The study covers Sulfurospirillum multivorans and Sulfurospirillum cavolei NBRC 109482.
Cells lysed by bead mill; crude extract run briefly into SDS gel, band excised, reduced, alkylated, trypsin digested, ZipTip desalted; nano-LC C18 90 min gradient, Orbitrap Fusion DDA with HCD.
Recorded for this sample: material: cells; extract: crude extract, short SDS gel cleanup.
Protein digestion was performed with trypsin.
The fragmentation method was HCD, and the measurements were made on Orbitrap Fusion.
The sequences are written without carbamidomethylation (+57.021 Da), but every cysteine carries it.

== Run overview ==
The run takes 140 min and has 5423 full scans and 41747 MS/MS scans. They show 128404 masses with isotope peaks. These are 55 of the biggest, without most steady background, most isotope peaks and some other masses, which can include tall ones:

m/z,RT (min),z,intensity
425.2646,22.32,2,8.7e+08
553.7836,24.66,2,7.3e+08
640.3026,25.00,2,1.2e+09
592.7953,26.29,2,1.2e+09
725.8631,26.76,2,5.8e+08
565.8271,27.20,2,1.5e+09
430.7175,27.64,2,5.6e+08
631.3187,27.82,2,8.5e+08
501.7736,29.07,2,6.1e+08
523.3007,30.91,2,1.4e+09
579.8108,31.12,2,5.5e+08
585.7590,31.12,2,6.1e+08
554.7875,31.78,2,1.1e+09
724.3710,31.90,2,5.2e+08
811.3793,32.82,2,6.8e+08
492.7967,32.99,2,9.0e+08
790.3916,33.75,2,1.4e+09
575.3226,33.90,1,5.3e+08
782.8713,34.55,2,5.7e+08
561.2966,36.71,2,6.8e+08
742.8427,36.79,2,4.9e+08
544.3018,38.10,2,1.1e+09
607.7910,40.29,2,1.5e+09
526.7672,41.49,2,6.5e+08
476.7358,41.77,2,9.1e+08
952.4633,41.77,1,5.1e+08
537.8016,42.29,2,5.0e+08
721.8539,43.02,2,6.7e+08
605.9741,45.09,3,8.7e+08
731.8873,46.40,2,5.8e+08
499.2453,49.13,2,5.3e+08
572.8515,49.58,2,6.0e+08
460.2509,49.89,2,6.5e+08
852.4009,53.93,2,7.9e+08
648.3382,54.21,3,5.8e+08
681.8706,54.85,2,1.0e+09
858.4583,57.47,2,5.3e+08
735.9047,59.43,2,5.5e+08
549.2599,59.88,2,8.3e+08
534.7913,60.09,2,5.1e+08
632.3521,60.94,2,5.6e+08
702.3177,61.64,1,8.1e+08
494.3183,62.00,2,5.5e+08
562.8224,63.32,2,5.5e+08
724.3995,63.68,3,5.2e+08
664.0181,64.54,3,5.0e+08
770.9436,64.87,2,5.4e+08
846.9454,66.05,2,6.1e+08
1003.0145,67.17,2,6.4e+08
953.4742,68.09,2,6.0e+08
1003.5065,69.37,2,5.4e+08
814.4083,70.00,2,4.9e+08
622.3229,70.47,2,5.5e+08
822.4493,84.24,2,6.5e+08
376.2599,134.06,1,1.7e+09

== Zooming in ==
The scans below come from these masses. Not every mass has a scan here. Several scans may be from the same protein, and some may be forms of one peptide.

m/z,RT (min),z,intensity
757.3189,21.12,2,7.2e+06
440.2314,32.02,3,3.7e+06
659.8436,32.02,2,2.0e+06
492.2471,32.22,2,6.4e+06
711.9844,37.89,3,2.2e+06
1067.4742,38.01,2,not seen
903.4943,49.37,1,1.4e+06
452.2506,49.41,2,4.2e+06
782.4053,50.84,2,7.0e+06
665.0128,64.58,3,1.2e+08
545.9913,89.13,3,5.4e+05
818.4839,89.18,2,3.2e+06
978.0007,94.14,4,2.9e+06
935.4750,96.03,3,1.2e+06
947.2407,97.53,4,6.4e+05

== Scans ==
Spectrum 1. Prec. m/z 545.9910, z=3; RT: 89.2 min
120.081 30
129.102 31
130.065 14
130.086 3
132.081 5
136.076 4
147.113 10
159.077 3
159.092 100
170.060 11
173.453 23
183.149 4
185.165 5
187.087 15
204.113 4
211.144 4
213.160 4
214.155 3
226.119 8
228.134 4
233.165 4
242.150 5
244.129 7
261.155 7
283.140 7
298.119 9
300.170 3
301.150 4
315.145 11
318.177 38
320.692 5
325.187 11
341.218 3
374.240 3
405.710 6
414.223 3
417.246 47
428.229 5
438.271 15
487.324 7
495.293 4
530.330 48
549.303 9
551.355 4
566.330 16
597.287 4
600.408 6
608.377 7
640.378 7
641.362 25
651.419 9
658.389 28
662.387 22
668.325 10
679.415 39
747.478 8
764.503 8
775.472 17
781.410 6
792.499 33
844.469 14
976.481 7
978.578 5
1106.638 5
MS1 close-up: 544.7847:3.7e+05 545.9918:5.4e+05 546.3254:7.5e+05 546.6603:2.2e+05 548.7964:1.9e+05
Labelled peaks:
147.113 → y1
261.155 → y2
318.177 → y3
417.246 → y4
530.330 → y5
658.389 → y6
844.469 → y7
211.144 → b2
438.271 → b4
551.355 → b5
608.377 → b6
679.415 → b7
792.499 → b8
978.578 → b9
1106.638 → b10
129.102 → y1-H2O
130.086 → y1-NH3
244.129 → y2-NH3
301.150 → y3-NH3
641.362 → y6-NH3
414.223 → y7-NH3++
662.387 → b7-NH3
775.472 → b8-NH3
183.149 → a2
651.419 → a7
764.503 → a8
185.165 → internal IV-CO
213.160 → internal IV
214.155 → internal QI-CO
228.134 → internal LN
242.150 → internal QI
300.170 → internal LW
315.145 → internal WQ
325.187 → internal PLN
341.218 → internal LNL
428.229 → internal LWQ
495.293 → internal PLNLG
566.330 → internal PLNLGA
159.092 → imm. W
First choice: IPLNLGALWQIVGNK (firm)
Source protein: Polyphosphate kinase (ppk, A0AA86AN10)

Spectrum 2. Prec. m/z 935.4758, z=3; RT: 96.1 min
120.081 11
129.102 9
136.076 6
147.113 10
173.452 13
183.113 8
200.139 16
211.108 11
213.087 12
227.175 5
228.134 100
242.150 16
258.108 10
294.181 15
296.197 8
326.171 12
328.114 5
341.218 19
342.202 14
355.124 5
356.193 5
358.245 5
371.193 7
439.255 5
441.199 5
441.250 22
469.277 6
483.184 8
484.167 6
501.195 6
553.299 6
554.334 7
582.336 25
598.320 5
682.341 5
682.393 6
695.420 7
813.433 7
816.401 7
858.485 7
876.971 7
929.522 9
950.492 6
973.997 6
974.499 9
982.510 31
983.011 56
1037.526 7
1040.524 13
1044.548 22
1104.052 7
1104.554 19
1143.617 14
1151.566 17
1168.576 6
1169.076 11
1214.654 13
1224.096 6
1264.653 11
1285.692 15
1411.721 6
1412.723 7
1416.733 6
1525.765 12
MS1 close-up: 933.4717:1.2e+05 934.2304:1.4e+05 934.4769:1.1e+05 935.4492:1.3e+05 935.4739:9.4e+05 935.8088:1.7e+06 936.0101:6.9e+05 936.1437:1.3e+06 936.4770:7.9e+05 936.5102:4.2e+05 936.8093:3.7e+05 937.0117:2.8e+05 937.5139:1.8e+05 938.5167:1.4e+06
Labelled peaks:
147.113 → y1
294.181 → y2
441.250 → y3
554.334 → y4
682.393 → y5
813.433 → y6
950.492 → y7
1037.526 → y8
1151.566 → y9
1264.653 → y10
1411.721 → y11
1525.765 → y12
982.510 → y16++
1104.052 → y19++
1168.576 → y20++
228.134 → b2
341.218 → b3
469.277 → b4
598.320 → b5
129.102 → y1-H2O
973.997 → y16-NH3++
1224.096 → y21-NH3++
211.108 → b2-NH3
200.139 → a2
213.087 → internal DP
242.150 → internal IQ
258.108 → internal QE
326.171 → internal PDL
328.114 → internal DPD
356.193 → internal NIQ
371.193 → internal IQE
439.255 → internal PDLL
441.199 → internal DPDL
553.299 → internal PDLLN
120.081 → imm. F
974.499 → y16-NH3++ iso1
983.011 → y16++ iso1
1104.554 → y19++ iso1
1169.076 → y20++ iso1
1412.723 → y11 iso1
First choice: LNIQEGADPDLLNFLNSHMQIFFK (firm)
Source protein: Polyphosphate kinase (ppk, A0AA86AN10)
Probably mixed in: ILDLMAAVDAYIPNPVR/2 at m/z 936.01, with b2 227.175, b3 342.202, y5 582.336, y6 695.420, y7 858.485, y8 929.522, y9 1044.548, y10 1143.617, y11 1214.654, y12 1285.692, y13 1416.733

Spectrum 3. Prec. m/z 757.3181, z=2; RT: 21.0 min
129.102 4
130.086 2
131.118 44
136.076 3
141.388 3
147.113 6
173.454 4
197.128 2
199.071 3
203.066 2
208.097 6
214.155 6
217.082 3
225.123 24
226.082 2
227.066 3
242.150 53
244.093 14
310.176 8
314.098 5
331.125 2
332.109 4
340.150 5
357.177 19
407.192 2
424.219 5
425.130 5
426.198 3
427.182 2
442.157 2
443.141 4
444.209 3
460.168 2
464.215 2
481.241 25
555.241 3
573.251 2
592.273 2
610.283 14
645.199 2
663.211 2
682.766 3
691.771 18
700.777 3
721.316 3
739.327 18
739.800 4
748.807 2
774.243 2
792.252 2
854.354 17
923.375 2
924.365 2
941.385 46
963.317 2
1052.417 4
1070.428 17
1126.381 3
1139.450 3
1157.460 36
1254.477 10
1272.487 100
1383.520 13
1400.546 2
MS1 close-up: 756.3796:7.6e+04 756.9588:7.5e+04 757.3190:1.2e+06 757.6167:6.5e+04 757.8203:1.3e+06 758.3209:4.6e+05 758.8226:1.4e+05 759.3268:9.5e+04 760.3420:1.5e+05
Labelled peaks:
147.113 → y1
310.176 → y2
424.219 → y3
481.241 → y4
610.283 → y5
739.327 → y6
854.354 → y7
941.385 → y8
1070.428 → y9
1157.460 → y10
1272.487 → y11
1400.546 → y12
700.777 → y12++
242.150 → b2
357.177 → b3
444.209 → b4
573.251 → b5
129.102 → y1-H2O
130.086 → y1-NH3
407.192 → y3-NH3
464.215 → y4-NH3
592.273 → y5-H2O
721.316 → y6-H2O
923.375 → y8-H2O
924.365 → y8-NH3
1052.417 → y9-H2O
1139.450 → y10-H2O
1254.477 → y11-H2O
1383.520 → y12-NH3
691.771 → y12-H2O++
225.123 → b2-NH3
340.150 → b3-NH3
426.198 → b4-H2O
427.182 → b4-NH3
555.241 → b5-H2O
214.155 → a2
748.807 → p-NH3++
199.071 → internal SE-H2O
203.066 → internal DS
217.082 → internal SE
244.093 → internal QD
314.098 → internal DSE-H2O
331.125 → internal QDS
332.109 → internal DSE
460.168 → internal QDSE
136.076 → imm. Y
First choice: LQDSESDEEGNYK (firm)
Source protein: Polyphosphate kinase (ppk, A0AA86AN10)

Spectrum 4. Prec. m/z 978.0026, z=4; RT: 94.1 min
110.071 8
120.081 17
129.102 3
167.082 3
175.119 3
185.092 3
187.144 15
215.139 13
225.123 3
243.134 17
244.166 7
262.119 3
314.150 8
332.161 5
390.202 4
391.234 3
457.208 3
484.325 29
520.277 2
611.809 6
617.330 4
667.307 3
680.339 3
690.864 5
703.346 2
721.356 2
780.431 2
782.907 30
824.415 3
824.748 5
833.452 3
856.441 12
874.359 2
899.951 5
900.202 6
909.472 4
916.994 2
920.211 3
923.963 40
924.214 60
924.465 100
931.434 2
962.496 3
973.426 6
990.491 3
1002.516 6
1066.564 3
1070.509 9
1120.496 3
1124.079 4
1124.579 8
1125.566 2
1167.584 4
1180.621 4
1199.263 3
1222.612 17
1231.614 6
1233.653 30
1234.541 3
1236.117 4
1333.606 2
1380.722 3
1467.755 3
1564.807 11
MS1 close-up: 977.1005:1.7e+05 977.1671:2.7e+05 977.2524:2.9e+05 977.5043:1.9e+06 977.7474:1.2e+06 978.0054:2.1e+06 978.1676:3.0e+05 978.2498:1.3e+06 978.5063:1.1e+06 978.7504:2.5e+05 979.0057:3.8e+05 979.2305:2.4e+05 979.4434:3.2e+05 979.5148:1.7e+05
Labelled peaks:
175.119 → y1
484.325 → y4
833.452 → y7
962.496 → y8
1125.566 → y9
1222.612 → y10
611.809 → y10++
680.339 → y11++
1002.516 → y17++
1066.564 → y18++
1124.079 → y19++
1180.621 → y20++
1199.263 → y31+++
1231.614 → y32+++
923.963 → y32++++
215.139 → b2
391.234 → b4-H2O
187.144 → a2
457.208 → internal PPFD
110.071 → imm. H
120.081 → imm. F
924.214 → y32++++ iso1
924.465 → y32++++ iso2
1124.579 → y19++ iso1
First choice: TLPPFDSNESVFNVIDKGDVLLFHPYESFDPVLR as its M+2 isotope (good)
Source protein: Polyphosphate kinase (ppk, A0AA86AN10)

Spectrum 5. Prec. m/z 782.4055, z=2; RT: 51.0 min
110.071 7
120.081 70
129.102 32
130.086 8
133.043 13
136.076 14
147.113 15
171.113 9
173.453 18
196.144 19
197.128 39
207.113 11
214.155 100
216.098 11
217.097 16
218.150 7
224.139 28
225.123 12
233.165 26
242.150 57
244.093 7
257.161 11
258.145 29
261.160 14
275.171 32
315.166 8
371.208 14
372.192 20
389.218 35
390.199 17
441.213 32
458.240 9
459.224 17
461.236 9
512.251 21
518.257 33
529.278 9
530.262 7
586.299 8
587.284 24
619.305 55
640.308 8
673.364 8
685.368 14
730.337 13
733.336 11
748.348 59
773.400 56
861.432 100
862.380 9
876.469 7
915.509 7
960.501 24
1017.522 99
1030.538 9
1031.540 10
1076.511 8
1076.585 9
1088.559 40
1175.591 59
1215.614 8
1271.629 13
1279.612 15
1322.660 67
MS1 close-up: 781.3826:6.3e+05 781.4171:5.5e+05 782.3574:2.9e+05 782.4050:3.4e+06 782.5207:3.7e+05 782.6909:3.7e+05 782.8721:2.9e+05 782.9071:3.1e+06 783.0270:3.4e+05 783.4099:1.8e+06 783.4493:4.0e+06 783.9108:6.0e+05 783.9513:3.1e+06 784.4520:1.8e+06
Labelled peaks:
147.113 → y1
275.171 → y2
390.199 → y3
461.236 → y4
518.257 → y5
619.305 → y6
748.348 → y7
861.432 → y8
960.501 → y9
1017.522 → y10
1088.559 → y11
1175.591 → y12
1322.660 → y13
242.150 → b2
389.218 → b3
129.102 → y1-H2O
130.086 → y1-NH3
257.161 → y2-H2O
258.145 → y2-NH3
730.337 → y7-H2O
224.139 → b2-H2O
225.123 → b2-NH3
371.208 → b3-H2O
372.192 → b3-NH3
458.240 → b4-H2O
459.224 → b4-NH3
529.278 → b5-H2O
530.262 → b5-NH3
586.299 → b6-H2O
587.284 → b6-NH3
685.368 → b7-H2O
1271.629 → b13-H2O
214.155 → a2
773.400 → p-H2O++
216.098 → internal SAG
233.165 → internal LF-CO
244.093 → internal DQ
261.160 → internal LF
315.166 → internal SAGV
120.081 → imm. F
First choice: QLFSAGVIETGADQK (firm)
Source protein: Polyphosphate kinase (ppk, A0AA86AN10)

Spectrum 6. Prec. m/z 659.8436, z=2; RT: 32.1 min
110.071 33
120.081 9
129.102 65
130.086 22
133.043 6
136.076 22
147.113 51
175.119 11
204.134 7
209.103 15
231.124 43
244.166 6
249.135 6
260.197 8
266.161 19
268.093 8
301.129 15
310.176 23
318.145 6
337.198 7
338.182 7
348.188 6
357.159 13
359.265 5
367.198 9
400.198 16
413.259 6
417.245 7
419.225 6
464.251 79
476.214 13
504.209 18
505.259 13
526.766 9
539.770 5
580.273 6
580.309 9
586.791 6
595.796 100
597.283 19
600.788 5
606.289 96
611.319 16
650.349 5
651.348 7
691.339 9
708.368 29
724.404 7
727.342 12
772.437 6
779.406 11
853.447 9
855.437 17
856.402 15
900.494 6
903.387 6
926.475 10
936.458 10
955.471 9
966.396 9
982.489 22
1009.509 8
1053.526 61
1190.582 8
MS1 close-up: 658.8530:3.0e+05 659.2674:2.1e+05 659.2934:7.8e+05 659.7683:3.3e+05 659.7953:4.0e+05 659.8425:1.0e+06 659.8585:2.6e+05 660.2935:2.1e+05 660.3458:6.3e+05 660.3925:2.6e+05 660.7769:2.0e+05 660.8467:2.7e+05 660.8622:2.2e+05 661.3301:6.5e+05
Labelled peaks:
147.113 → y1
310.176 → y2
367.198 → y3
464.251 → y4
611.319 → y5
724.404 → y6
853.447 → y7
982.489 → y8
1053.526 → y9
1190.582 → y10
595.796 → y10++
266.161 → b2
337.198 → b3
708.368 → b6
855.437 → b7
1009.509 → b9
505.259 → b9++
586.791 → b10++
129.102 → y1-H2O
130.086 → y1-NH3
249.135 → b2-NH3
691.339 → b6-NH3
209.103 → internal HA
318.145 → internal PGY
110.071 → imm. H
120.081 → imm. F
136.076 → imm. Y
First choice: KHAEEIFPGYK (firm)
Source protein: Polyphosphate kinase (ppk, A0AA86AN10)
Probably mixed in: RYPEIIQAGSGK/2 at m/z 659.86, with y2 204.134, y4 348.188, y5 419.225, b6 772.437, b7 900.494

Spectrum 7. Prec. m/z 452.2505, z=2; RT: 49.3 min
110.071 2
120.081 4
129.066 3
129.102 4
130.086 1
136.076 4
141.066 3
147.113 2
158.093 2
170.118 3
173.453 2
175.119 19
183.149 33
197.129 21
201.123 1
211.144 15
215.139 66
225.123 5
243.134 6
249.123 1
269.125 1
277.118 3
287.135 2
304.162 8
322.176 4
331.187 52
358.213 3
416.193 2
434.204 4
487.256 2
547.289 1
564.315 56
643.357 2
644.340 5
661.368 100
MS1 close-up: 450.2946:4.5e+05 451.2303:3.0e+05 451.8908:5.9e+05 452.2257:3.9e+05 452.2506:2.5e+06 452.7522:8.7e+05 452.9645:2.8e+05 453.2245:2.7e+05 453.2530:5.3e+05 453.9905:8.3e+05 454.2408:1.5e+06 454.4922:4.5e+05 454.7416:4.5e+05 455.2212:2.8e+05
Labelled peaks:
175.119 → y1
304.162 → y2
564.315 → y4
661.368 → y5
331.187 → y5++
243.134 → b2
158.093 → y1-NH3
287.135 → y2-NH3
434.204 → y3-NH3
547.289 → y4-NH3
643.357 → y5-H2O
644.340 → y5-NH3
225.123 → b2-H2O
322.176 → b3-H2O
215.139 → a2
183.149 → internal LP-CO
211.144 → internal LP
249.123 → internal FE-CO
277.118 → internal FE
358.213 → internal PLF
487.256 → internal PLFE
120.081 → imm. F
First choice: ELPLFER (good)
Source protein: Polyphosphate kinase (ppk, A0AA86AN10)

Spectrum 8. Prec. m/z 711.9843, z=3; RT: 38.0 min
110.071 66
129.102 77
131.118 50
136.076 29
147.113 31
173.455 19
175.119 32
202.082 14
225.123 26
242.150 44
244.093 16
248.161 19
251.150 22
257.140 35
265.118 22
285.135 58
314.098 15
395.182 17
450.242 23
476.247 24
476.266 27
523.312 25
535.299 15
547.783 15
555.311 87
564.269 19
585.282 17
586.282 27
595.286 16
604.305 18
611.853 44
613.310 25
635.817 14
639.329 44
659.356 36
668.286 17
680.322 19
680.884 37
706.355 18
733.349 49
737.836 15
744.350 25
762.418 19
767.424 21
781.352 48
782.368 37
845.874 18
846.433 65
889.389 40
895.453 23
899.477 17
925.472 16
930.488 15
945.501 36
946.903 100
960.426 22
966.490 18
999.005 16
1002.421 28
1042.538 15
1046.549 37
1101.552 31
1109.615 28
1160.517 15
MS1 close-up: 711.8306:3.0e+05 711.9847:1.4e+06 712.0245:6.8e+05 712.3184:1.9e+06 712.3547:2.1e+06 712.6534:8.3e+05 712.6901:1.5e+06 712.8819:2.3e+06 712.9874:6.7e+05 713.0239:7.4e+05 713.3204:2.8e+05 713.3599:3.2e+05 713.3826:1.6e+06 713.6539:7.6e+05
Compared with scan 3, the neutral mass is about 620.31 Da heavier. The peaks in common include scan 3's b2. Moved by the same mass: that scan's y1 to 767.424 (y6 here), y2 to 930.488 (y7 here), y4 to 1101.552 (y9 here).
Labelled peaks:
175.119 → y1
476.266 → y4
639.329 → y5
767.424 → y6
930.488 → y7
1101.552 → y9
680.322 → y11++
737.836 → y12++
781.352 → y13++
845.874 → y14++
889.389 → y15++
946.903 → y16++
242.150 → b2
1002.421 → y17-NH3++
225.123 → b2-NH3
136.076 → imm. Y
First choice: LQDSESDEEGNYKYGMIR (firm)
Source protein: Polyphosphate kinase (ppk, A0AA86AN10)

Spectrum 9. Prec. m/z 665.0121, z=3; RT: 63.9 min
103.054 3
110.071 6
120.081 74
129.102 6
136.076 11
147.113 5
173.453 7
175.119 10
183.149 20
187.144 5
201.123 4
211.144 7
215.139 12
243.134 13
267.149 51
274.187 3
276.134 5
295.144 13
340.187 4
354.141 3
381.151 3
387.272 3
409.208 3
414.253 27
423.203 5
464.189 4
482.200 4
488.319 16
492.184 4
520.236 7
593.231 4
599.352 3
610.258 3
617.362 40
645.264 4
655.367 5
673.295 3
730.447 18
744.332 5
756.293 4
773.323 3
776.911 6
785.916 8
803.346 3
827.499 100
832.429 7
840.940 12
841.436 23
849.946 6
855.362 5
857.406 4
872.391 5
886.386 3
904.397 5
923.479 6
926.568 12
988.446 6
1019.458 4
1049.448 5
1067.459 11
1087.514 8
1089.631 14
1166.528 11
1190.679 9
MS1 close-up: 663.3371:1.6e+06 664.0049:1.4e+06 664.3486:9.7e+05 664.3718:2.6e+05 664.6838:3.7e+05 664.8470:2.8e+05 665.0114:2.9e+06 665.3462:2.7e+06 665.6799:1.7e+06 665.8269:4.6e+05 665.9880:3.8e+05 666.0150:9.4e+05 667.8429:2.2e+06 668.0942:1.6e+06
Labelled peaks:
175.119 → y1
274.187 → y2
387.272 → y3
488.319 → y4
617.362 → y5
730.447 → y6
827.499 → y7
414.253 → y7++
926.568 → y8
1089.631 → y9
1190.679 → y10
785.916 → y14++
849.946 → y15++
923.479 → y16++
295.144 → b2
423.203 → b3
803.346 → b7
904.397 → b8
1067.459 → b9
1166.528 → b10
599.352 → y5-H2O
655.367 → y11-H2O++
776.911 → y14-H2O++
840.940 → y15-H2O++
841.436 → y15-NH3++
886.386 → b8-H2O
1049.448 → b9-H2O
267.149 → a2
183.149 → internal PI-CO
187.144 → internal TI-CO
211.144 → internal PI
215.139 → internal TI
276.134 → internal FQ
340.187 → internal PIE
354.141 → internal DHT
381.151 → internal AGDH
110.071 → imm. H
120.081 → imm. F
136.076 → imm. Y
First choice: FFQAGDHTYVPIETIVR (firm)
Source protein: Polyphosphate kinase (ppk, A0AA86AN10)
Probably mixed in: IEVMDYAVFDK/2 at m/z 665.33, with y1 147.113, b2 243.134, y3 409.208, y7 857.406, y8 988.446, y9 1087.514

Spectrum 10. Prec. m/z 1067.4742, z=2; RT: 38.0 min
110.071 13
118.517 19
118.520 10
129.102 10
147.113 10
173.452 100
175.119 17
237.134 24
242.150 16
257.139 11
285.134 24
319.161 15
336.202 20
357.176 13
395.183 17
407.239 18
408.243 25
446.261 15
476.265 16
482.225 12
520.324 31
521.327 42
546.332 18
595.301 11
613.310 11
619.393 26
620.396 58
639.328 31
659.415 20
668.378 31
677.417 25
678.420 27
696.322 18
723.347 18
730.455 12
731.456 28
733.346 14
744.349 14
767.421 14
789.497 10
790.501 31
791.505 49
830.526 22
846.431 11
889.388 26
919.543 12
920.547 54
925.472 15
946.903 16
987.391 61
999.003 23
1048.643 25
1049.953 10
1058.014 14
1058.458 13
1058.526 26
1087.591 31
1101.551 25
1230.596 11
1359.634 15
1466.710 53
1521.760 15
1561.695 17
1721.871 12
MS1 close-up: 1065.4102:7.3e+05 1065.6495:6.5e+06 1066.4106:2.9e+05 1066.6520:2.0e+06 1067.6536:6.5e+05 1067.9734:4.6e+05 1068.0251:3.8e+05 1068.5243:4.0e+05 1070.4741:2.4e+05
The same neutral mass as scan 8, at another charge and at about the same time. The peaks in common include scan 8's b2, y1, y4, y5, y6, y9, y15++ and y16++.
Labelled peaks:
175.119 → y1
476.265 → y4
639.328 → y5
767.421 → y6
1101.551 → y9
1230.596 → y10
1359.634 → y11
1561.695 → y13
889.388 → y15++
946.903 → y16++
242.150 → b2
357.176 → b3
First choice: LQDSESDEEGNYKYGMIR (firm)
Source protein: Polyphosphate kinase (ppk, A0AA86AN10)

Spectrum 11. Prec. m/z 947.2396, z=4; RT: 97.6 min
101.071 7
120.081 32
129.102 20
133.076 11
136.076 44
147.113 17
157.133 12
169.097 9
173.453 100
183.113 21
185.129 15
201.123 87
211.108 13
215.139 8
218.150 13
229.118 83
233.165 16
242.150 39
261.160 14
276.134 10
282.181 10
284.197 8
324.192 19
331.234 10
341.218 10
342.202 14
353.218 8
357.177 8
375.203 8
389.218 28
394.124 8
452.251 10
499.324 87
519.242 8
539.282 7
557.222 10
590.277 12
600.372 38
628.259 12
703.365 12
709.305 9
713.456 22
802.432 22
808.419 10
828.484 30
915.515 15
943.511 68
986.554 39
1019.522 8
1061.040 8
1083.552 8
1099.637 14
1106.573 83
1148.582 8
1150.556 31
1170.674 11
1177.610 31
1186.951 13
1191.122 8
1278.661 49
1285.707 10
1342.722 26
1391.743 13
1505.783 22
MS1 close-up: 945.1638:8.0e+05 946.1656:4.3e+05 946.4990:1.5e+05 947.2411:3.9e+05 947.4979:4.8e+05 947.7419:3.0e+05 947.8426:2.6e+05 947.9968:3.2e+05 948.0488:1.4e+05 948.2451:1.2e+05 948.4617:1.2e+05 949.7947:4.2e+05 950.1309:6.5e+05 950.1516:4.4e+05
Labelled peaks:
147.113 → y1
218.150 → y2
331.234 → y3
499.324 → y5
600.372 → y6
713.456 → y7
828.484 → y8
943.511 → y9
1106.573 → y10
1177.610 → y11
1278.661 → y12
1391.743 → y13
229.118 → b2
342.202 → b3
703.365 → b12++
129.102 → y1-H2O
211.108 → b2-H2O
324.192 → b3-H2O
452.251 → b4-H2O
539.282 → b5-H2O
808.419 → b14-H2O++
201.123 → a2
157.133 → internal AL-CO
169.097 → internal PA
185.129 → internal AL
215.139 → internal IT
233.165 → internal LF-CO
242.150 → internal IQ
261.160 → internal LF
282.181 → internal PAL
341.218 → internal VIQ
353.218 → internal PALA
394.124 → internal YDD
101.071 → imm. Q
120.081 → imm. F
136.076 → imm. Y
First choice: EVIQSSYEEIVKDLEKEN(deam)LFITAYDDLTPALAK (tentative); EVIQSSYEEIVKDLEKENLFITAYDDLTPALAK as its M+1 isotope (speculative)
Either deamidation, or the instrument picked a heavier isotope.
Source protein: Polyphosphate kinase (ppk, A0AA86AN10), if the peptide is right

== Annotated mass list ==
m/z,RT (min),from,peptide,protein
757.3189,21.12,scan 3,LQDSESDEEGNYK,ppk
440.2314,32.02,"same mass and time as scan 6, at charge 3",KHAEEIFPGYK,ppk
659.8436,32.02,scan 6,KHAEEIFPGYK,ppk
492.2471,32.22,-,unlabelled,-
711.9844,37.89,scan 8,LQDSESDEEGNYKYGMIR,ppk
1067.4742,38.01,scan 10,LQDSESDEEGNYKYGMIR,ppk
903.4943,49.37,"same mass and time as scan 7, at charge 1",ELPLFER,ppk
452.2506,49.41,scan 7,ELPLFER,ppk
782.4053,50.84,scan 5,QLFSAGVIETGADQK,ppk
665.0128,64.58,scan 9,FFQAGDHTYVPIETIVR,ppk
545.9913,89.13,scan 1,IPLNLGALWQIVGNK,ppk
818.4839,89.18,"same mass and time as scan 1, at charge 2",IPLNLGALWQIVGNK,ppk
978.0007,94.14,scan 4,TLPPFDSNESVFNVIDKGDVLLFHPYESFDPVLR as its M+2 isotope,ppk
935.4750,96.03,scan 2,LNIQEGADPDLLNFLNSHMQIFFK,ppk
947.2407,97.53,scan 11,EVIQSSYEEIVKDLEKEN(deam)LFITAYDDLTPALAK (uncertain),"ppk, if the peptide is right"

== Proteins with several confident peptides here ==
- Scans 1, 2, 3, 4, 5, 6, 7, 8, 9 and 10: 9 peptides of Polyphosphate kinase (ppk, A0AA86AN10). These scans cover residues 32-38, 62-76, 165-182, 190-217, 261-284, 291-305 and 319-352 of its 703 residues. Scan 11 may belong here too.